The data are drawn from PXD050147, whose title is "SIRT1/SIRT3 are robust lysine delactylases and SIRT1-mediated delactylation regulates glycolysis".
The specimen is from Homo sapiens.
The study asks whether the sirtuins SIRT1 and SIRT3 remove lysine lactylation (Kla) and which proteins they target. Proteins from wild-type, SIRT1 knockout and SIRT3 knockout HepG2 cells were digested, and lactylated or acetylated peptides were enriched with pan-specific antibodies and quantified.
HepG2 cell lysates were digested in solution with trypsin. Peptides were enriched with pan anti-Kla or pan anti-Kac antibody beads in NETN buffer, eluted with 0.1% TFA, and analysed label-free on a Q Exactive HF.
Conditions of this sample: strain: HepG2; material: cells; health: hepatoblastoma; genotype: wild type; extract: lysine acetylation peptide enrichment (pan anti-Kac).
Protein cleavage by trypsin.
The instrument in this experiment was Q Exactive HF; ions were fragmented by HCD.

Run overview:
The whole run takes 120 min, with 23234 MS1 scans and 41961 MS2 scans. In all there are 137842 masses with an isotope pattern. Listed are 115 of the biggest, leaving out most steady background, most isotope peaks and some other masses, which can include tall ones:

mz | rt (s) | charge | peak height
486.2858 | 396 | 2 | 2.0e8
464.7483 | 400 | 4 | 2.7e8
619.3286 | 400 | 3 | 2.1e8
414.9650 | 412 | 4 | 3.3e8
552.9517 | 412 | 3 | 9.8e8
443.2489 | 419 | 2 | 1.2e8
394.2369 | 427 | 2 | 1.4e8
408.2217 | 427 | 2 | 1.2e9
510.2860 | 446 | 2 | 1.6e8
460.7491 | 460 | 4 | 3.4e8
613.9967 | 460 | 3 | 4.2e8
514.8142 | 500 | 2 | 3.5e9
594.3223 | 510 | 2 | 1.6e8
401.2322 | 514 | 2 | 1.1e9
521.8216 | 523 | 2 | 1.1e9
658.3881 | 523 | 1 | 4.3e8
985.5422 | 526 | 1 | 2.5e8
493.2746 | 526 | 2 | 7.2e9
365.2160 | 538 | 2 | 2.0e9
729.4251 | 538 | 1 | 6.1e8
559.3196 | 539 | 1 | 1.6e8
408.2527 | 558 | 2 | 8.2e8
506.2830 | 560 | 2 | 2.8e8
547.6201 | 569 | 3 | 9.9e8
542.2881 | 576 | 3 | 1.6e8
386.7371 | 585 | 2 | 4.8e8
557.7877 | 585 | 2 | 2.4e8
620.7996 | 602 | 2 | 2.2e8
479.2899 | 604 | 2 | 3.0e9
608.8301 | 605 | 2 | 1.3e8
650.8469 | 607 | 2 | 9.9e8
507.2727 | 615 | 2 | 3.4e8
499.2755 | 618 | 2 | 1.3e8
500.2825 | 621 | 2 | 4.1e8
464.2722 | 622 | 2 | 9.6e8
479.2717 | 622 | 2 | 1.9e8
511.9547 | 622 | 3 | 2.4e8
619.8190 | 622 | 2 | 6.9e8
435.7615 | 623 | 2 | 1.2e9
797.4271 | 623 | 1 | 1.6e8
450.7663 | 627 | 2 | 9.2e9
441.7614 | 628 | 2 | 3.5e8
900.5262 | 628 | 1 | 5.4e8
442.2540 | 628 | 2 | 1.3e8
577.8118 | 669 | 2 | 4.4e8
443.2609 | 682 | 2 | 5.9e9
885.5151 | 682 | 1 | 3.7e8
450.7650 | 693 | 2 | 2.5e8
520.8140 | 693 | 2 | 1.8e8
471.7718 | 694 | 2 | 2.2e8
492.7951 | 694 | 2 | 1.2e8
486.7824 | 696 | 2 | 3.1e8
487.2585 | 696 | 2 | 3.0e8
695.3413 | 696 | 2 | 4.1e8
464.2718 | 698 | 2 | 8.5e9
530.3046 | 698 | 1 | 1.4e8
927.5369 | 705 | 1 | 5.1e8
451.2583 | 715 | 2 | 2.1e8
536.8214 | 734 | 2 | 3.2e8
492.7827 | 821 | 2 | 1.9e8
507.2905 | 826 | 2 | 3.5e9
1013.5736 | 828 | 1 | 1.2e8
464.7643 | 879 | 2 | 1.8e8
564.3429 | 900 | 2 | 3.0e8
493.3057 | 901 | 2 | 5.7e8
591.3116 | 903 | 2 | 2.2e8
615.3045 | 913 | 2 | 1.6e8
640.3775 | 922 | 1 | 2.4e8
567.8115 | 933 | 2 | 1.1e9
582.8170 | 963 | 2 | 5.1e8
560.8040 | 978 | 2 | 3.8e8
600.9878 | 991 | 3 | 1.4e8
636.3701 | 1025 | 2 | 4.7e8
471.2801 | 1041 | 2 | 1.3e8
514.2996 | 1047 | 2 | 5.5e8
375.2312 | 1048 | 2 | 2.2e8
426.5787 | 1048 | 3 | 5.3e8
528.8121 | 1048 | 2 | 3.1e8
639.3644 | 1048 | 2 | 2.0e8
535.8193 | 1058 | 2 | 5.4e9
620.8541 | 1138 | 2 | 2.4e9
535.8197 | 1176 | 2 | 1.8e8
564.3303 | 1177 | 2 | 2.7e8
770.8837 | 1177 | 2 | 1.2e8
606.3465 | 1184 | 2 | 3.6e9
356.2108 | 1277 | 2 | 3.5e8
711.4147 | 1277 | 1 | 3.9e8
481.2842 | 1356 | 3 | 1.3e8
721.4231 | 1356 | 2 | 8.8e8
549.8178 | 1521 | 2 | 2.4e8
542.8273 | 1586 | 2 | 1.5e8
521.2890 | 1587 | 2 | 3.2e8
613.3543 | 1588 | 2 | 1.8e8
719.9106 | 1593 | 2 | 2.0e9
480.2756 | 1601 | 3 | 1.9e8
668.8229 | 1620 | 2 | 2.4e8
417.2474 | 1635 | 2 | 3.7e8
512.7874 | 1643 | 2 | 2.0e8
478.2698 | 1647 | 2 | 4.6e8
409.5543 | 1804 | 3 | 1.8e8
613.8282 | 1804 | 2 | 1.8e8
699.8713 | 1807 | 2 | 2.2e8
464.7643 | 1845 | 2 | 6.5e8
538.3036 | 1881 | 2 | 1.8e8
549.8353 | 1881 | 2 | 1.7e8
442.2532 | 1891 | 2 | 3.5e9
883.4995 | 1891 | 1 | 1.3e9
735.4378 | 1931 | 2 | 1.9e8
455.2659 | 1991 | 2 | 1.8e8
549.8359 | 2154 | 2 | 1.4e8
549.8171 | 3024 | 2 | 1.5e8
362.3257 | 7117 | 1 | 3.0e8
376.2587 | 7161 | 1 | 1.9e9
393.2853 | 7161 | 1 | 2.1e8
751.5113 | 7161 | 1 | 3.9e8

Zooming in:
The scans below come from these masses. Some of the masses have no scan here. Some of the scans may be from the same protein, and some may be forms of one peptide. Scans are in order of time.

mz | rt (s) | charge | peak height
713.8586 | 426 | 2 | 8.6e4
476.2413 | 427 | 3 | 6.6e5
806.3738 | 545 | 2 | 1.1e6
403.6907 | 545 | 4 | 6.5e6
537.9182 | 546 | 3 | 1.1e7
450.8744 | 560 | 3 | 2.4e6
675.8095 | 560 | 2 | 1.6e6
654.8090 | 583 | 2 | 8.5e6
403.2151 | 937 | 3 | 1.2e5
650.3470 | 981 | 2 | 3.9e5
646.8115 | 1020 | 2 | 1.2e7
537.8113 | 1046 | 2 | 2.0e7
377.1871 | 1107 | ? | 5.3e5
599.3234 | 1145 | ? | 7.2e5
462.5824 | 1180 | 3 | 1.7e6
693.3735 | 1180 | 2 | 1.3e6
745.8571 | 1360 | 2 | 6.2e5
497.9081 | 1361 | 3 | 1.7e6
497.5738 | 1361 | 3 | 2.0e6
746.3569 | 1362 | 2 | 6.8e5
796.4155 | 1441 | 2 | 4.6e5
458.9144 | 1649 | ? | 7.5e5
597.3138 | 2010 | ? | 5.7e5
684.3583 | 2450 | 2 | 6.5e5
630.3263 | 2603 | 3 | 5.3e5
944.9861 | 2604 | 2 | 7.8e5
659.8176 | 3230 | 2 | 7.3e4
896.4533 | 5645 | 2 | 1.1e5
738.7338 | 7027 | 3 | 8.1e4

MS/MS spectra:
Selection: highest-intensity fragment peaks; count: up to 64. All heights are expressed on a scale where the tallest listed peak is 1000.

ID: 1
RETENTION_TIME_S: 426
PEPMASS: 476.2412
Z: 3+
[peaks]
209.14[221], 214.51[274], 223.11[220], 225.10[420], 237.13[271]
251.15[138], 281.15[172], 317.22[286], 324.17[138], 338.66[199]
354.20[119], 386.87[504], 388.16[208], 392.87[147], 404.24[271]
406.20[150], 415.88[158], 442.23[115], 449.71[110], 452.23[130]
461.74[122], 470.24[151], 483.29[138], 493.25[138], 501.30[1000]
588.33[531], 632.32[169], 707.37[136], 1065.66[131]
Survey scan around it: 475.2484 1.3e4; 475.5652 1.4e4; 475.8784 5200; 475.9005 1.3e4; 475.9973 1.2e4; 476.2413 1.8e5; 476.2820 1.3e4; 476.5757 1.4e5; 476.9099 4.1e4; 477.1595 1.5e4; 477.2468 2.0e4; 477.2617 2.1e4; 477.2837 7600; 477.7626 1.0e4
Matched peaks:
317.22: y_2 +K[Acetyl]K
404.24: y_3 +S
501.30: y_4 +P
251.15: y_4 2+
588.33: y_5 +S
392.87: y_10 3+
632.32: y_11 2+ +S
388.16: b_3 +YSH
483.29: y_4-H2O
707.37: y_6-H2O
354.20: y_6-H2O 2+
461.74: y_8-H2O 2+
223.11: a_2
470.24: precursor-H2O 3+
209.14: internal-HV-CO
225.10: internal-SH
237.13: internal-HV
324.17: internal-SHV
442.23: internal-SPSK[Acetyl]
452.23: internal-HVSQ
Top hit: YSHVSQHSPSK[Acetyl]K - 0.90 or YSHVSQHSPSKK[Acetyl] - 0.05
Source protein: Protein RRP5 homolog (PDCD11, Q14690)

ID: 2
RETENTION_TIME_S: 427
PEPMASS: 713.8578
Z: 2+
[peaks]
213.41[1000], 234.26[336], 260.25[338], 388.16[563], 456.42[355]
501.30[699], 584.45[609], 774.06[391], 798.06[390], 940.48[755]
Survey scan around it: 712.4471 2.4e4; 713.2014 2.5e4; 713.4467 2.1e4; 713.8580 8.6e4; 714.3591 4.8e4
Matched peaks:
501.30: y_4
940.48: y_8
388.16: b_3 +YSH
Top hit: YSHVSQHSPSK[Acetyl]K - 0.50 or YSHVSQHSPSKK[Acetyl] - 0.35
Source protein: Protein RRP5 homolog (PDCD11, Q14690)

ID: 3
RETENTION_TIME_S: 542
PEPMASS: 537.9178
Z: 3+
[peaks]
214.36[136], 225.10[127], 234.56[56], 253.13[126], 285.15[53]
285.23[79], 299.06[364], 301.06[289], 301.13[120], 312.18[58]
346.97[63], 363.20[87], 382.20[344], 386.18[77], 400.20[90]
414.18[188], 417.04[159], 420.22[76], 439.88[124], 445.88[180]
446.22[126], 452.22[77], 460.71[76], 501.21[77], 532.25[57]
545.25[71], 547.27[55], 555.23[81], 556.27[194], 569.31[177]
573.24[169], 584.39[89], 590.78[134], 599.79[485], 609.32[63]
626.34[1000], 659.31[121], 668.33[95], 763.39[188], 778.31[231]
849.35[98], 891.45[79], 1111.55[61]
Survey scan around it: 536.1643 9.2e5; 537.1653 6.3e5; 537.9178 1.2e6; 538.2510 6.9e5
Matched peaks:
312.18: y_2 +HR
569.31: y_4 +SK[Acetyl]
626.34: y_5 +G
763.39: y_6 +H
382.20: y_6 2+
891.45: y_8 +GA
446.22: y_8 2+
1111.55: y_10 +GY
556.27: y_10 2+
599.79: y_11 2+ +S
668.33: y_12 2+ +H
445.88: y_12 3+
414.18: b_3 +[Acetyl]-AYH
501.21: b_4 +S
778.31: b_7 +GYG
849.35: b_8 +A
609.32: y_5-NH3
547.27: y_10-H2O 2+
590.78: y_11-H2O 2+
659.31: y_12-H2O 2+
386.18: a_3
532.25: precursor-NH3 3+
225.10: internal-HS
301.13: internal-YH
452.22: internal-HGSK[Acetyl]
Top hit: [Acetyl]-AYHSGYGAHGSK[Acetyl]HR - 0.99
Source protein: Protein YIF1A (YIF1A, O95070)

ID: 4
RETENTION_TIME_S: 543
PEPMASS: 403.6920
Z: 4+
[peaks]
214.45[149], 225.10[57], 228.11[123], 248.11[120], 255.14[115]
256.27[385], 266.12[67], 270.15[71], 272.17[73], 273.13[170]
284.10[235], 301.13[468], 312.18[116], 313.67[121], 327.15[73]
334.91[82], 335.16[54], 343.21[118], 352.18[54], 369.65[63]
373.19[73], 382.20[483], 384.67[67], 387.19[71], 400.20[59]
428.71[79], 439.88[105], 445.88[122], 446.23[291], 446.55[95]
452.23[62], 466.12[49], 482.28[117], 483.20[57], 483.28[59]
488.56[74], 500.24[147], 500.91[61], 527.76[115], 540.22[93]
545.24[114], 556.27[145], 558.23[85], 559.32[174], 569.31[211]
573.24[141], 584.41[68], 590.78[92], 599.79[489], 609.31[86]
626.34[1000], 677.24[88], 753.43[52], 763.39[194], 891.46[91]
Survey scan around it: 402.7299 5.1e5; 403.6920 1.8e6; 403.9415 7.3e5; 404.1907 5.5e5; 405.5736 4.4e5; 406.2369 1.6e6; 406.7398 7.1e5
Same neutral mass as scan 3, in a different charge state and at about the same time. The peaks in common include scan 3's y_5, y_6, y_6 2+, y_8, y_8 2+, y_10 2+, y_11 2+ and y_12 3+.
Matched peaks:
312.18: y_2 +HR
482.28: y_3 +K[Acetyl]
569.31: y_4 +S
626.34: y_5 +G
313.67: y_5 2+
763.39: y_6 +H
382.20: y_6 2+
255.14: y_6 3+
891.46: y_8 +GA
446.23: y_8 2+
527.76: y_9 2+ +Y
352.18: y_9 3+
556.27: y_10 2+ +G
599.79: y_11 2+ +S
400.20: y_11 3+
445.88: y_12 3+ +H
500.24: y_13 3+ +Y
558.23: b_5
609.31: y_5-NH3
373.19: y_6-H2O 2+
590.78: y_11-H2O 2+
483.20: b_4-H2O
540.22: b_5-H2O
225.10: internal-HS
266.12: internal-GAH
273.13: internal-YH-CO
301.13: internal-YH
452.23: internal-HGSK[Acetyl]
Top hit: [Acetyl]-AYHSGYGAHGSK[Acetyl]HR - 0.99
Source protein: Protein YIF1A (YIF1A, O95070)

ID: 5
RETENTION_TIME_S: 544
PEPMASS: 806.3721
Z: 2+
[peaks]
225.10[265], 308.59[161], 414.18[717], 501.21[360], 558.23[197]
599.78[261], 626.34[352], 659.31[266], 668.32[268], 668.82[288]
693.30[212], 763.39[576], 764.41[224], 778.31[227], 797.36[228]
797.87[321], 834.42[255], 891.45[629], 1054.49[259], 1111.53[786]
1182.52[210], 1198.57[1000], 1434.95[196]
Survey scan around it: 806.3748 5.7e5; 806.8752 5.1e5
Same neutral mass as scan 3, in a different charge state and at about the same time. Shared peaks include scan 3's b_4, b_7, y_5, y_6, y_8, y_10, y_11 2+ and y_12 2+.
Matched peaks:
626.34: y_5
763.39: y_6 +H
834.42: y_7 +A
891.45: y_8 +G
1111.53: y_10 +GY
1198.57: y_11 +S
599.78: y_11 2+
668.32: y_12 2+ +H
414.18: b_3 +[Acetyl]-AYH
501.21: b_4 +S
558.23: b_5 +G
778.31: b_7 +YG
659.31: y_12-H2O 2+
797.36: precursor-H2O 2+
225.10: internal-HS
668.82: y_12 2+ isotope
Top hit: [Acetyl]-AYHSGYGAHGSK[Acetyl]HR - 0.99
Source protein: Protein YIF1A (YIF1A, O95070)

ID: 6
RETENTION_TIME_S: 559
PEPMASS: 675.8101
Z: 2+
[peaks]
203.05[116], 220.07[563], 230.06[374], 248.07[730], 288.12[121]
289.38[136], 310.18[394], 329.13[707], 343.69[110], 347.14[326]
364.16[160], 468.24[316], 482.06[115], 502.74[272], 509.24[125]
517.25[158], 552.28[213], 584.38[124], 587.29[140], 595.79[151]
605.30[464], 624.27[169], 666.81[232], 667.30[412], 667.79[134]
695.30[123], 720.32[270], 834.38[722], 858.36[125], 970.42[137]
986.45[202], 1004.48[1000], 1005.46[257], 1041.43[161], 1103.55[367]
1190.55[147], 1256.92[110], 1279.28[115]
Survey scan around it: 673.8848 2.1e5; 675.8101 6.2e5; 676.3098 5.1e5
Matched peaks:
310.18: y_2 +YK
468.24: y_4 +SA
605.30: y_5 +H
720.32: y_6 +D
834.38: y_7 +N
1004.48: y_8 +K[Acetyl]
502.74: y_8 2+
1103.55: y_9 +V
552.28: y_9 2+
595.79: y_10 2+ +S
248.07: b_2 +C[Carbamidomethyl]S
347.14: b_3 +V
517.25: b_4 +K[Acetyl]
970.42: b_8
1041.43: b_9 +A
587.29: y_5-H2O
986.45: y_8-H2O
230.06: b_2-H2O
329.13: b_3-H2O
220.07: a_2
666.81: precursor-H2O 2+
667.30: precursor-NH3 2+
Top hit: C[Carbamidomethyl]SVK[Acetyl]NDHSAYK - 0.99
Source protein: Cytoplasmic FMR1-interacting protein 1 (CYFIP1, Q7L576) (or a close relative)

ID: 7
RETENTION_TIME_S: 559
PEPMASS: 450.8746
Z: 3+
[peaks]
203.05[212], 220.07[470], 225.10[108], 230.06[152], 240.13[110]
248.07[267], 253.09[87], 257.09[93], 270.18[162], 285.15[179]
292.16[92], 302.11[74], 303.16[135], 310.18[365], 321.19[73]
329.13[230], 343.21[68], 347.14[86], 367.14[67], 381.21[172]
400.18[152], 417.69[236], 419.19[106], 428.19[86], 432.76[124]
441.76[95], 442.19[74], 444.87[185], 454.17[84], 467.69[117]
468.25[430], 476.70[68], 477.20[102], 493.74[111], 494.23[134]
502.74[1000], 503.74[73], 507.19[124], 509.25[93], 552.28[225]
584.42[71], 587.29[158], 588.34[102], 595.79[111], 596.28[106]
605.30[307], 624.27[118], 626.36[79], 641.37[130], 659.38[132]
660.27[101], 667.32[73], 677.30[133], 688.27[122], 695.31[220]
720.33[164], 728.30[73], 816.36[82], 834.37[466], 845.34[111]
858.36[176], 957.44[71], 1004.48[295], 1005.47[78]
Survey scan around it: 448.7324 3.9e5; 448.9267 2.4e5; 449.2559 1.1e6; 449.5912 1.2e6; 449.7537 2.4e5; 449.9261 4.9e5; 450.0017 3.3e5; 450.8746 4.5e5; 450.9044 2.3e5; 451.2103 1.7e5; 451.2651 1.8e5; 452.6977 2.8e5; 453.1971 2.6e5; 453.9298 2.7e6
Same neutral mass as scan 6, at another charge and at about the same time. Shared peaks include that scan's y_4, y_5, y_6, y_7, y_8, y_8 2+, y_9 2+ and y_10 2+.
Matched peaks:
310.18: y_2 +YK
381.21: y_3 +A
468.25: y_4 +S
605.30: y_5 +H
303.16: y_5 2+
720.33: y_6 +D
834.37: y_7 +N
417.69: y_7 2+
1004.48: y_8 +K[Acetyl]
502.74: y_8 2+
552.28: y_9 2+ +V
595.79: y_10 2+ +S
248.07: b_2 +C[Carbamidomethyl]S
347.14: b_3 +V
442.19: b_7 2+
292.16: y_2-H2O
587.29: y_5-H2O
816.36: y_7-H2O
493.74: y_8-H2O 2+
494.23: y_8-NH3 2+
230.06: b_2-H2O
329.13: b_3-H2O
728.30: b_6-H2O
476.70: b_8-H2O 2+
220.07: a_2
444.87: precursor-H2O 3+
225.10: internal-HS
253.09: internal-DH
270.18: internal-VK[Acetyl]
285.15: internal-K[Acetyl]N
367.14: internal-NDH
400.18: internal-K[Acetyl]ND
454.17: internal-NDHS
Top hit: C[Carbamidomethyl]SVK[Acetyl]NDHSAYK - 0.99
Source protein: Cytoplasmic FMR1-interacting protein 1 (CYFIP1, Q7L576) (or a close relative)

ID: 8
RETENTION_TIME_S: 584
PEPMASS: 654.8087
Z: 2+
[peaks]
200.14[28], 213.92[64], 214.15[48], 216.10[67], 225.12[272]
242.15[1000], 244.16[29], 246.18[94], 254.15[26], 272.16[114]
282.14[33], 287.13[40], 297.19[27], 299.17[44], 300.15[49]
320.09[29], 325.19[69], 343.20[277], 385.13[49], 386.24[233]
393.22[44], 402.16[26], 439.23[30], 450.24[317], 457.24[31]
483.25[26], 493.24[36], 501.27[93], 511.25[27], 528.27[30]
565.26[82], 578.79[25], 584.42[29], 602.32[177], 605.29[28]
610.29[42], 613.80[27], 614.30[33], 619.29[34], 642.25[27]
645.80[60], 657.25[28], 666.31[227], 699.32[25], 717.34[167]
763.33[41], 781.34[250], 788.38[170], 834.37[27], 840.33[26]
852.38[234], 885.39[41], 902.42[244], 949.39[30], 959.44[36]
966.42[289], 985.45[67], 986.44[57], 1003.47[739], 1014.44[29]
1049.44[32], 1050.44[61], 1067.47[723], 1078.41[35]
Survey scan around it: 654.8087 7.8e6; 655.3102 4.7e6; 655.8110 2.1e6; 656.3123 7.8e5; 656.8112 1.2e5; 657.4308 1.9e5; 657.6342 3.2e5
Matched peaks:
246.18: y_2 +VK
393.22: y_3 +M[Oxidation]
450.24: y_4 +G
565.26: y_5 +D
666.31: y_6 +T
781.34: y_7 +D
852.38: y_8 +A
966.42: y_9 +N
1067.47: y_10 +T
619.29: y_11 2+ +K[Acetyl]
242.15: b_2 +AK[Acetyl]
343.20: b_3 +T
457.24: b_4 +N
528.27: b_5 +A
386.24: y_4-CH4SO
501.27: y_5-CH4SO
717.34: y_7-CH4SO
763.33: y_7-H2O
834.37: y_8-H2O
902.42: y_9-CH4SO
949.39: y_9-NH3
1003.47: y_10-CH4SO
1050.44: y_10-NH3
610.29: y_11-H2O 2+
225.12: b_2-NH3
325.19: b_3-H2O
439.23: b_4-H2O
511.25: b_5-NH3
214.15: a_2
645.80: precursor-H2O 2+
216.10: internal-TN
244.16: internal-K[Acetyl]T-CO
254.15: internal-K[Acetyl]T-H2O
272.16: internal-K[Acetyl]T
287.13: internal-TNA
320.09: internal-DGM[Oxidation]
402.16: internal-TNAD
Top hit: AK[Acetyl]TNADTDGM[Oxidation]VK - 0.99
Source protein: Dihydrolipoyl dehydrogenase, mitochondrial (DLD, P09622)

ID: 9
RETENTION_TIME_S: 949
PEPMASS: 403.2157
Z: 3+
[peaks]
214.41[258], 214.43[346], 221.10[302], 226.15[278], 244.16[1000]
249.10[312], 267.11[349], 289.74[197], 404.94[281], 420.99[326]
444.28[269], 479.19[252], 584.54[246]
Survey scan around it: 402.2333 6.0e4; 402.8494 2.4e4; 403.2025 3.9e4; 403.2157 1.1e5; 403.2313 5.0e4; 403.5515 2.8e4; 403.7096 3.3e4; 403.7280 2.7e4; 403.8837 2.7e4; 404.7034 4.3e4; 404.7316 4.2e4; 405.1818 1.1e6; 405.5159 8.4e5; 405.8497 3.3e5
Matched peaks:
244.16: y_2 +PK
444.28: y_4 +SL
267.11: b_2 +EH
226.15: y_2-H2O
249.10: b_2-H2O
479.19: b_4-H2O
Top hit: EHTEPK[Acetyl]SLPK - 0.85
Source protein: Calpastatin (CAST, P20810)

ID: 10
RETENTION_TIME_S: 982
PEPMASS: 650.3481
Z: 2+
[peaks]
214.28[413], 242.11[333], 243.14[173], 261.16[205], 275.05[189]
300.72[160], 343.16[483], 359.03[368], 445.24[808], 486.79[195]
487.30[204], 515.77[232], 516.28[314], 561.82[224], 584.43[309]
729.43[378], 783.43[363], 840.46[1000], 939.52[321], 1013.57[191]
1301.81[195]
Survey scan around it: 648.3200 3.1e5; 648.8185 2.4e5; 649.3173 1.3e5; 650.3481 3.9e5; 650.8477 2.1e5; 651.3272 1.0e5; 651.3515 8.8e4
Matched peaks:
261.16: y_3 +GGK
445.24: y_5 +PS
516.28: y_6 +A
783.43: y_8 +PK[Acetyl]
840.46: y_9 +G
939.52: y_10 +V
242.11: b_3-H2O
343.16: b_4-H2O
Top hit: TSATVGPK[Acetyl]APSGGK - 0.90
Source protein: Histone H2AX (H2AX, P16104)

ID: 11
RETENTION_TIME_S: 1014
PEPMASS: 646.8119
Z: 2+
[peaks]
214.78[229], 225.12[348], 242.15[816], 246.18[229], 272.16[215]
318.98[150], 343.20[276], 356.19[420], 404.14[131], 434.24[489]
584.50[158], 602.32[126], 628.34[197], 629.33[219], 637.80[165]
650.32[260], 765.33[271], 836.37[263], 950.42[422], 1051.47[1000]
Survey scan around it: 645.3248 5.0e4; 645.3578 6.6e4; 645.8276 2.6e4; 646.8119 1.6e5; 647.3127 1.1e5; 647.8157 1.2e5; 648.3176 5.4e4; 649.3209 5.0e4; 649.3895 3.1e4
Compared with scan 8, the neutral mass is about 15.99 Da lighter. The peaks in common include that scan's b_2, b_3 and y_2. Moved by the same mass: scan 8's y_4 to 434.24, y_6 to 650.32, y_7 to 765.33, y_8 to 836.37, y_9 to 950.42.
Matched peaks:
246.18: y_2 +VK
434.24: y_4 +GM
650.32: y_6 +TD
765.33: y_7 +D
836.37: y_8 +A
950.42: y_9 +N
1051.47: y_10 +T
242.15: b_2 +AK[Acetyl]
343.20: b_3 +T
225.12: b_2-NH3
637.80: precursor-H2O 2+
272.16: internal-K[Acetyl]T
Top hit: AK[Acetyl]TNADTDGMVK - 0.98
Source protein: Dihydrolipoyl dehydrogenase, mitochondrial (DLD, P09622)

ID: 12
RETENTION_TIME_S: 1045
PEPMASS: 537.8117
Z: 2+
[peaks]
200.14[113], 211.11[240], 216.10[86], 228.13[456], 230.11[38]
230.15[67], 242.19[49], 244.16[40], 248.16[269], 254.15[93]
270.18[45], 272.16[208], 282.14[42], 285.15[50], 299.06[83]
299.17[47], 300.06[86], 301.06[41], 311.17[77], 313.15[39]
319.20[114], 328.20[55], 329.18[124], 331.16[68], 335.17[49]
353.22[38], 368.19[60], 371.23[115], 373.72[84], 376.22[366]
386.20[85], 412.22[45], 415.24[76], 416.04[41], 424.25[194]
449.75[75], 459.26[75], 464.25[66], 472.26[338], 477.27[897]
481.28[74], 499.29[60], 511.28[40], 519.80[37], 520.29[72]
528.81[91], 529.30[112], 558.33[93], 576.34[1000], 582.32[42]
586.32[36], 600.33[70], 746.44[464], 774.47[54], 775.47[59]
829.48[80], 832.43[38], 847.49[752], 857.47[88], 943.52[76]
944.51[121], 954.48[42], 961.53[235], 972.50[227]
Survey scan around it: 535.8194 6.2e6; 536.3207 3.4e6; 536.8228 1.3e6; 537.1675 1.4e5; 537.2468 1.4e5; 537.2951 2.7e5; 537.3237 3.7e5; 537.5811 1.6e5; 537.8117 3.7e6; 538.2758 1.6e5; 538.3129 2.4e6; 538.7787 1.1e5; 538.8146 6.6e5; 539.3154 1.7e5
Matched peaks:
248.16: y_2 +TK
319.20: y_3 +A
376.22: y_4 +G
477.27: y_5 +T
576.34: y_6 +V
746.44: y_7 +K[Acetyl]
373.72: y_7 2+
847.49: y_8 +T
424.25: y_8 2+
961.53: y_9 +N
228.13: b_2 +LN
329.18: b_3 +T
499.29: b_4 +K[Acetyl]
230.15: y_2-H2O
459.26: y_5-H2O
558.33: y_6-H2O
829.48: y_8-H2O
415.24: y_8-H2O 2+
943.52: y_9-H2O
944.51: y_9-NH3
472.26: y_9-H2O 2+
211.11: b_2-NH3
311.17: b_3-H2O
200.14: a_2
528.81: precursor-H2O 2+
529.30: precursor-NH3 2+
216.10: internal-NT
230.11: internal-TGA
242.19: internal-K[Acetyl]V-CO
244.16: internal-TK[Acetyl]-CO
254.15: internal-TK[Acetyl]-H2O
270.18: internal-K[Acetyl]V
272.16: internal-TK[Acetyl]
331.16: internal-TGAT
353.22: internal-TK[Acetyl]V-H2O
368.19: internal-NTK[Acetyl]-H2O
371.23: internal-TK[Acetyl]V
386.20: internal-NTK[Acetyl]
Top hit: LNTK[Acetyl]VTGATK - 0.99
Source protein: Dihydrolipoyl dehydrogenase, mitochondrial (DLD, P09622)

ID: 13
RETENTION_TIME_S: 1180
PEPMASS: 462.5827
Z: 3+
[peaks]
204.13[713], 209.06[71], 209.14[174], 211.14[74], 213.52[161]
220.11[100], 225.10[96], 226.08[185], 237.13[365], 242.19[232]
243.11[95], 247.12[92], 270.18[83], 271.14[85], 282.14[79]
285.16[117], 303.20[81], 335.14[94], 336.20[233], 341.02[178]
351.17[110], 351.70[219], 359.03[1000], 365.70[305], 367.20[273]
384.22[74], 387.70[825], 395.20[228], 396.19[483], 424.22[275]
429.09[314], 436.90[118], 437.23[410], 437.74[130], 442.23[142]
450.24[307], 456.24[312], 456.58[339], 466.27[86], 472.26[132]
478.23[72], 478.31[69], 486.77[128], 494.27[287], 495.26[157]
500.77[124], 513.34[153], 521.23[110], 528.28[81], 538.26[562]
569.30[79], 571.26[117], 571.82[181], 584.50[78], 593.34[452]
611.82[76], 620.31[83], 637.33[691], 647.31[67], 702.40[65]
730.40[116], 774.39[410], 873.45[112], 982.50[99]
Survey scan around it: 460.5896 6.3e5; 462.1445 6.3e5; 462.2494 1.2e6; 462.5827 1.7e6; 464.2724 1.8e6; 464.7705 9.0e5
Matched peaks:
204.13: y_2 +GK
367.20: y_3 +Y
424.22: y_4 +G
538.26: y_5 +N
637.33: y_6 +V
774.39: y_7 +H
387.70: y_7 2+
873.45: y_8 +V
437.23: y_8 2+
486.77: y_9 2+ +V
571.82: y_10 2+ +K[Acetyl]
243.11: b_2 +QN
521.23: y_5-NH3
225.10: b_2-H2O
226.08: b_2-NH3
395.20: b_3-H2O
396.19: b_3-NH3
494.27: b_4-H2O
593.34: b_5-H2O
730.40: b_6-H2O
365.70: b_6-H2O 2+
472.26: b_8-H2O 2+
500.77: b_9-H2O 2+
456.24: precursor-H2O 3+
209.14: internal-VH-CO
237.13: internal-VH
242.19: internal-K[Acetyl]V-CO
270.18: internal-K[Acetyl]V
271.14: internal-VNG
285.16: internal-NK[Acetyl]
335.14: internal-NGY
336.20: internal-VVH
384.22: internal-NK[Acetyl]V
456.58: precursor-H2O 3+ isotope
Top hit: QNK[Acetyl]VVHVNGYGK at M+1 - 0.99
Source protein: Dihydrolipoyl dehydrogenase, mitochondrial (DLD, P09622)

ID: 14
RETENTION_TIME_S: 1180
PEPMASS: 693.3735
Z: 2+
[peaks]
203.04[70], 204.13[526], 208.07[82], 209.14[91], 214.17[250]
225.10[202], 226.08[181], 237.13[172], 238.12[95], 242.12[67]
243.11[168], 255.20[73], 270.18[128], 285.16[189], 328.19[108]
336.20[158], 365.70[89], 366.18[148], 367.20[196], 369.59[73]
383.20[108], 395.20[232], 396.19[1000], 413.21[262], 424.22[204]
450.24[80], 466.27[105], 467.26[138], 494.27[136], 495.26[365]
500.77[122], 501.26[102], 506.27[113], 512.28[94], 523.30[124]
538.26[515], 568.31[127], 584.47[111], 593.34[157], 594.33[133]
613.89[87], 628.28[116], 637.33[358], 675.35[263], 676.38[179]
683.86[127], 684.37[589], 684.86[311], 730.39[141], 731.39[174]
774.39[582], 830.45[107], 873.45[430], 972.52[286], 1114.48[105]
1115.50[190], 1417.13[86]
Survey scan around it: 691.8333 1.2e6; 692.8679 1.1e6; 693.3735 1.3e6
Matched peaks:
204.13: y_2 +GK
367.20: y_3 +Y
424.22: y_4 +G
538.26: y_5 +N
637.33: y_6 +V
774.39: y_7 +H
873.45: y_8 +V
972.52: y_9 +V
243.11: b_2 +QN
413.21: b_3 +K[Acetyl]
512.28: b_4 +V
225.10: b_2-H2O
226.08: b_2-NH3
395.20: b_3-H2O
396.19: b_3-NH3
494.27: b_4-H2O
495.26: b_4-NH3
593.34: b_5-H2O
594.33: b_5-NH3
730.39: b_6-H2O
731.39: b_6-NH3
365.70: b_6-H2O 2+
830.45: b_7-NH3
500.77: b_9-H2O 2+
501.26: b_9-NH3 2+
209.14: internal-VH-CO
237.13: internal-VH
270.18: internal-K[Acetyl]V
285.16: internal-NK[Acetyl]
336.20: internal-VVH
Top hit: QNK[Acetyl]VVHVNGYGK at M+1 - 0.99
Source protein: Dihydrolipoyl dehydrogenase, mitochondrial (DLD, P09622)

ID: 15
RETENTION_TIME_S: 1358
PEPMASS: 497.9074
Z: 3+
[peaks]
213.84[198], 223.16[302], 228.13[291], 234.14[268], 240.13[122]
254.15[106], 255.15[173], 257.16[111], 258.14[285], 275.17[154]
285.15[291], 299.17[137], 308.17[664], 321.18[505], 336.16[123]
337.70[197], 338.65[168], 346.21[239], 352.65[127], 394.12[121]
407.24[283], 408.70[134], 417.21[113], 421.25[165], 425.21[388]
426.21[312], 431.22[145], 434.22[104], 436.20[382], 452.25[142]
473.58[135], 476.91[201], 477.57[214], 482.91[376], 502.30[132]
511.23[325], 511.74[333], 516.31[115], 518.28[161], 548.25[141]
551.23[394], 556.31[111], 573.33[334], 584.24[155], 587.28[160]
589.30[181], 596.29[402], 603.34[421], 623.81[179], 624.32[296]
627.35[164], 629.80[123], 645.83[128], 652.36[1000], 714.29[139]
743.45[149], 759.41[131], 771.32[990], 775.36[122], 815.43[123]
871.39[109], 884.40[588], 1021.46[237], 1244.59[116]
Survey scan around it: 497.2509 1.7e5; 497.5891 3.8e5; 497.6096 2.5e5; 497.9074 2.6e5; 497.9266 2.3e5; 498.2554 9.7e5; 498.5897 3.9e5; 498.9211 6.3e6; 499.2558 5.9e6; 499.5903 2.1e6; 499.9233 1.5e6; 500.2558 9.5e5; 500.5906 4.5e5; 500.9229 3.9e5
Matched peaks:
234.14: y_2 +SK
321.18: y_3 +S
436.20: y_4 +D
551.23: y_5 +D
714.29: y_6 +Y
771.32: y_7 +G
884.40: y_8 +I
1021.46: y_9 +H
511.23: y_9 2+
596.29: y_10 2+ +K[Acetyl]
645.83: y_11 2+ +V
587.28: y_10-H2O 2+
452.25: b_4-H2O
589.30: b_5-H2O
759.41: b_7-H2O
308.17: internal-HIG
394.12: internal-YDD
407.24: internal-VK[Acetyl]H
421.25: internal-K[Acetyl]HI
Top hit: EAVK[Acetyl]HIGYDDSSK at M+1 - 0.99
Source protein: S-adenosylmethionine synthase isoform type-2 (MAT2A, P31153)

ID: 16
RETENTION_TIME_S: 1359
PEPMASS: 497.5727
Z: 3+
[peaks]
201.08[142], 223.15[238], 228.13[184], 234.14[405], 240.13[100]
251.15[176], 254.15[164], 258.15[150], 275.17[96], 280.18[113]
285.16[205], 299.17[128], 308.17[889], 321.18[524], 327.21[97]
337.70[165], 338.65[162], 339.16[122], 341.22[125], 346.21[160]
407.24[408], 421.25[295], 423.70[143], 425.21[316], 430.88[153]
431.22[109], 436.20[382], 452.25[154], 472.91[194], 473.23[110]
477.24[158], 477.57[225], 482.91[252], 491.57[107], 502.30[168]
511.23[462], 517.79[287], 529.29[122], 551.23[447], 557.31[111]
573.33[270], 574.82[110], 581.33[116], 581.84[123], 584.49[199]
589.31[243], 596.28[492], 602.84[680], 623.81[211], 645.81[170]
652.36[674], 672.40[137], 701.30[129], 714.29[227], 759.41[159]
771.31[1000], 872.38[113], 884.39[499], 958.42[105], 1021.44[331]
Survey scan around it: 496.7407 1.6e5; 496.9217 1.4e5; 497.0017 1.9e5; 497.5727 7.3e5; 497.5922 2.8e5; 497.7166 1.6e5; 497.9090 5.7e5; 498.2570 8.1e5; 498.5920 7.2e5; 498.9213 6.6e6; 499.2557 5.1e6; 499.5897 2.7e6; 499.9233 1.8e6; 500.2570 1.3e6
Matched peaks:
234.14: y_2 +SK
321.18: y_3 +S
436.20: y_4 +D
551.23: y_5 +D
714.29: y_6 +Y
771.31: y_7 +G
884.39: y_8 +I
1021.44: y_9 +H
511.23: y_9 2+
596.28: y_10 2+ +K[Acetyl]
645.81: y_11 2+ +V
430.88: y_11 3+
201.08: b_2 +EA
452.25: b_4-H2O
589.31: b_5-H2O
759.41: b_7-H2O
491.57: precursor-H2O 3+
308.17: internal-HIG
341.22: internal-AVK[Acetyl]
407.24: internal-VK[Acetyl]H
421.25: internal-K[Acetyl]HI
Top hit: EAVK[Acetyl]HIGYDDSSK - 0.90
Source protein: S-adenosylmethionine synthase isoform type-2 (MAT2A, P31153)

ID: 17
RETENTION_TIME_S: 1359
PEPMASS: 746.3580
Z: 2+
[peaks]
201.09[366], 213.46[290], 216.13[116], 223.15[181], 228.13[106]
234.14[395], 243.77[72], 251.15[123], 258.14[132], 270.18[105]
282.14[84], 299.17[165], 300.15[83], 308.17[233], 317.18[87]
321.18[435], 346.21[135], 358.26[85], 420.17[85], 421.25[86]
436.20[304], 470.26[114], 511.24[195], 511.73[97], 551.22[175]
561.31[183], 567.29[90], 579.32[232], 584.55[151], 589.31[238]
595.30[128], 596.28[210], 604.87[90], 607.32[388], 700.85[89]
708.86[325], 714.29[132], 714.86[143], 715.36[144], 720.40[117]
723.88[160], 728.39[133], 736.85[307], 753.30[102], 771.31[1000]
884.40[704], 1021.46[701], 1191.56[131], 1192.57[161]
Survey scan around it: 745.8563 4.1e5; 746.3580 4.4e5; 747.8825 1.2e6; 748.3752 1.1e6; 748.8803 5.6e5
Matched peaks:
234.14: y_2 +SK
321.18: y_3 +S
436.20: y_4 +D
551.22: y_5 +D
714.29: y_6 +Y
771.31: y_7 +G
884.40: y_8 +I
1021.46: y_9 +H
511.24: y_9 2+
1191.56: y_10 +K[Acetyl]
596.28: y_10 2+
201.09: b_2 +EA
300.15: b_3 +V
470.26: b_4 +K[Acetyl]
607.32: b_5 +H
720.40: b_6 +I
216.13: y_2-H2O
753.30: y_7-H2O
282.14: b_3-H2O
589.31: b_5-H2O
579.32: a_5
736.85: precursor-H2O 2+
223.15: internal-HI-CO
251.15: internal-HI
270.18: internal-VK[Acetyl]
308.17: internal-K[Acetyl]H
421.25: internal-K[Acetyl]HI
1192.57: y_10 isotope
Top hit: EAVK[Acetyl]HIGYDDSSK at M+1 - 0.99
Source protein: S-adenosylmethionine synthase isoform type-2 (MAT2A, P31153)

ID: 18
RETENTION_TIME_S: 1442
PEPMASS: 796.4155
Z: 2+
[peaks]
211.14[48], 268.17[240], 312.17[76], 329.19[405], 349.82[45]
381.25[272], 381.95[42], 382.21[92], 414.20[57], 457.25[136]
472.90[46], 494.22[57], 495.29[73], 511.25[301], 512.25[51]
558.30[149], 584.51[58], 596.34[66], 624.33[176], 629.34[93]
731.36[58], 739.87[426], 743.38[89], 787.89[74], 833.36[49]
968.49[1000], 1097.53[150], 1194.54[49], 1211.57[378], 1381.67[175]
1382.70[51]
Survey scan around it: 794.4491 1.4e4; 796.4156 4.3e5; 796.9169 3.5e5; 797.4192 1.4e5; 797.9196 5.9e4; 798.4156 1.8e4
Matched peaks:
329.19: y_3 +PGR
457.25: y_5 +GA
558.30: y_6 +T
629.34: y_7 +A
743.38: y_8 +N
968.49: y_10 +PQ
1097.53: y_11 +E
1211.57: y_12 +N
1381.67: y_13 +K[Acetyl]
739.87: y_14 2+ +P
211.14: b_2 +LP
381.25: b_3 +K[Acetyl]
495.29: b_4 +N
624.33: b_5 +E
312.17: y_3-NH3
1194.54: y_12-NH3
731.36: y_14-NH3 2+
596.34: a_5
268.17: internal-PK[Acetyl]
382.21: internal-PK[Acetyl]N
414.20: internal-K[Acetyl]NE
511.25: internal-PK[Acetyl]NE
512.25: internal-PQNAT
Top hit: LPK[Acetyl]NEPQNATGAPGR - 0.99
Source protein: Ras-related protein Rab-5C (RAB5C, P51148)

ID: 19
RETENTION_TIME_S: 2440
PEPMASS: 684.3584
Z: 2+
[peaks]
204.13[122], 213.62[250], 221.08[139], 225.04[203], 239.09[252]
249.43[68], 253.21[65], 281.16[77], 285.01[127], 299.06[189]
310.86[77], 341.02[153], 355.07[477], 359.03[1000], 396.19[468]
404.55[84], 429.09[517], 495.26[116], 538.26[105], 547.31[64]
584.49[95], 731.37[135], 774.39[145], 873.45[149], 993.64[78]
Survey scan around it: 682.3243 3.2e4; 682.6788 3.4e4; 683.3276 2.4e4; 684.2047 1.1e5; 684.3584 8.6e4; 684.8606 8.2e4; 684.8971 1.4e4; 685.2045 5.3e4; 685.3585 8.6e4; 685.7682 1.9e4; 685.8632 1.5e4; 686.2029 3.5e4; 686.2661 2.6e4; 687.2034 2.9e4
Matched peaks:
204.13: y_2 +GK
538.26: y_5 +NGY
774.39: y_7 +HV
873.45: y_8 +V
396.19: b_3 +[Gln->pyro-Glu]-QNK[Acetyl]
495.26: b_4 +V
731.37: b_6 +VH
Top hit: [Gln->pyro-Glu]-QNK[Acetyl]VVHVNGYGK - 0.99
Source protein: Dihydrolipoyl dehydrogenase, mitochondrial (DLD, P09622)

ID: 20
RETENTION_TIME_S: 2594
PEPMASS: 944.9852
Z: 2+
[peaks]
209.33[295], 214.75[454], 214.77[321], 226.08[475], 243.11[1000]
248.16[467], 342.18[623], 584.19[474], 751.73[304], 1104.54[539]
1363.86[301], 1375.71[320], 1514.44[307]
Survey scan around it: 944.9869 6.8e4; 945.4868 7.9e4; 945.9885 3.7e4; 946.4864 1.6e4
Matched peaks:
248.16: y_2 +TK
1104.54: y_11
1375.71: y_13 +TK[Acetyl]
243.11: b_2 +NQ
342.18: b_3 +V
226.08: b_2-NH3
Top hit: NQVTATK[Acetyl]ADGGTQVIDTK - 0.90
Source protein: Dihydrolipoyl dehydrogenase, mitochondrial (DLD, P09622)

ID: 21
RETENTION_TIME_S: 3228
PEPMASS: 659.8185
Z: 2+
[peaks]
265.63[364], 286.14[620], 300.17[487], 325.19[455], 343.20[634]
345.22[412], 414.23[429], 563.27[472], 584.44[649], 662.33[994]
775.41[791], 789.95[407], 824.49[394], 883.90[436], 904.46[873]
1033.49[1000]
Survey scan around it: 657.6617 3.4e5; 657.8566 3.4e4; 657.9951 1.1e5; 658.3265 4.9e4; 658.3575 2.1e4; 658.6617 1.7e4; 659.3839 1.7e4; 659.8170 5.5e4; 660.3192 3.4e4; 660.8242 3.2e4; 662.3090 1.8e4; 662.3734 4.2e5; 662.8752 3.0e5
Matched peaks:
563.27: y_4
662.33: y_5 +V
775.41: y_6 +I
904.46: y_7 +E
1033.49: y_8 +E
286.14: b_2 +DK[Acetyl]
Top hit: DK[Acetyl]EEIVIC[Carbamidomethyl]DR - 0.98
Source protein: Ubiquilin-4 (UBQLN4, Q9NRR5)

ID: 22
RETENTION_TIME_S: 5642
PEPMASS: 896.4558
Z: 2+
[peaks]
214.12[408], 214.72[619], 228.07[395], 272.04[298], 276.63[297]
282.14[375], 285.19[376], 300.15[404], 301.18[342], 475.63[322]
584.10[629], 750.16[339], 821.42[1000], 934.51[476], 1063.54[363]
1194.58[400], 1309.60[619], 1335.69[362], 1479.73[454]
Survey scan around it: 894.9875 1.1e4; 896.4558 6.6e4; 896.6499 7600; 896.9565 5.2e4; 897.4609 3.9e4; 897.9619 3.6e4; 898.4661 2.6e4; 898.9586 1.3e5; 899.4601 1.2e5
Matched peaks:
821.42: y_6
934.51: y_7 +I
1063.54: y_8 +E
1194.58: y_9 +M
1309.60: y_10 +D
1479.73: y_12 +GI
214.12: b_3 +VGG
Top hit: VGGVGIDMEISK[Acetyl]NFQR - 0.90
Source protein: Dihydrolipoyl dehydrogenase, mitochondrial (DLD, P09622)

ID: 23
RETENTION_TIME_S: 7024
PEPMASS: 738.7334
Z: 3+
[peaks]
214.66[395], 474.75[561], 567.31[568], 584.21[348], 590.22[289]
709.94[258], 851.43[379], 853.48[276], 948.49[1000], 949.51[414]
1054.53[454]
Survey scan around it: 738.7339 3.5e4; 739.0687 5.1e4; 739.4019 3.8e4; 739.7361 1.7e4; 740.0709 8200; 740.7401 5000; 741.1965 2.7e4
Matched peaks:
851.43: y_7
948.49: y_8 +P
474.75: y_8 2+
567.31: b_6
1054.53: b_10
Top hit: AVGPEITK[Acetyl]TDLVPAFQNLMK - 0.55
Source protein: Serine/threonine-protein phosphatase 2A 65 kDa regulatory subunit A alpha isoform (PPP2R1A, P30153), if the peptide is right

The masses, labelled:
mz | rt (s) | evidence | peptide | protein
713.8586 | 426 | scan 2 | YSHVSQHSPSK[Acetyl]K (site uncertain) | PDCD11
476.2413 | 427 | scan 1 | YSHVSQHSPSK[Acetyl]K (site uncertain) | PDCD11
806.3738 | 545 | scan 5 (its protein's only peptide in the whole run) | [Acetyl]-AYHSGYGAHGSK[Acetyl]HR | YIF1A (rests on one peptide)
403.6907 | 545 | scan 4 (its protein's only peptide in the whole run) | [Acetyl]-AYHSGYGAHGSK[Acetyl]HR | YIF1A (rests on one peptide)
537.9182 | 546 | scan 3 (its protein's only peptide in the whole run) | [Acetyl]-AYHSGYGAHGSK[Acetyl]HR | YIF1A (rests on one peptide)
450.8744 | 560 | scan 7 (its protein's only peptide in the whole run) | C[Carbamidomethyl]SVK[Acetyl]NDHSAYK | CYFIP1 (or a close relative) (rests on one peptide)
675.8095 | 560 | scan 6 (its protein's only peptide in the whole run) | C[Carbamidomethyl]SVK[Acetyl]NDHSAYK | CYFIP1 (or a close relative) (rests on one peptide)
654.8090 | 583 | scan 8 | AK[Acetyl]TNADTDGM[Oxidation]VK | DLD
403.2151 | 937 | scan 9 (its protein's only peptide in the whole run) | EHTEPK[Acetyl]SLPK | CAST (rests on one peptide)
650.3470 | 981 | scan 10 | TSATVGPK[Acetyl]APSGGK | H2AX
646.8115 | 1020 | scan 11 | AK[Acetyl]TNADTDGMVK | DLD
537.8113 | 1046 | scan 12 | LNTK[Acetyl]VTGATK | DLD
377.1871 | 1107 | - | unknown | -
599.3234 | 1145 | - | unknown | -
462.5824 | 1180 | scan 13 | QNK[Acetyl]VVHVNGYGK at M+1 | DLD
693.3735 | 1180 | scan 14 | QNK[Acetyl]VVHVNGYGK at M+1 | DLD
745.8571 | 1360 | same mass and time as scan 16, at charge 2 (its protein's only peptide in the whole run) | EAVK[Acetyl]HIGYDDSSK | MAT2A (rests on one peptide)
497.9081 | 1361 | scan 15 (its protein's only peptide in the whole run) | EAVK[Acetyl]HIGYDDSSK at M+1 | MAT2A (rests on one peptide)
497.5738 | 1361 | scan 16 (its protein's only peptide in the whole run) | EAVK[Acetyl]HIGYDDSSK | MAT2A (rests on one peptide)
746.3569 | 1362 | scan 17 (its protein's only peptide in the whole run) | EAVK[Acetyl]HIGYDDSSK at M+1 | MAT2A (rests on one peptide)
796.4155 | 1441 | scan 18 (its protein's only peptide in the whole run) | LPK[Acetyl]NEPQNATGAPGR | RAB5C (rests on one peptide)
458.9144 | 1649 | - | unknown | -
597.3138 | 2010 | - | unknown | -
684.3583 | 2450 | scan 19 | [Gln->pyro-Glu]-QNK[Acetyl]VVHVNGYGK | DLD
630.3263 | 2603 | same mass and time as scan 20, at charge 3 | NQVTATK[Acetyl]ADGGTQVIDTK | DLD
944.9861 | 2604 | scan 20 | NQVTATK[Acetyl]ADGGTQVIDTK | DLD
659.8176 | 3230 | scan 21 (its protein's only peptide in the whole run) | DK[Acetyl]EEIVIC[Carbamidomethyl]DR | UBQLN4 (rests on one peptide)
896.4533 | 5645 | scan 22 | VGGVGIDMEISK[Acetyl]NFQR | DLD
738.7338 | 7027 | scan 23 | AVGPEITK[Acetyl]TDLVPAFQNLMK (uncertain) | PPP2R1A, if the peptide is right

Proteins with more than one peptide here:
- Scans 8, 11, 12, 13, 14, 19, 20 and 22: 5 peptides of Dihydrolipoyl dehydrogenase, mitochondrial (DLD, P09622). These scans cover residues 144-155, 160-177, 248-263, 274-283 and 429-440 of its 509 residues.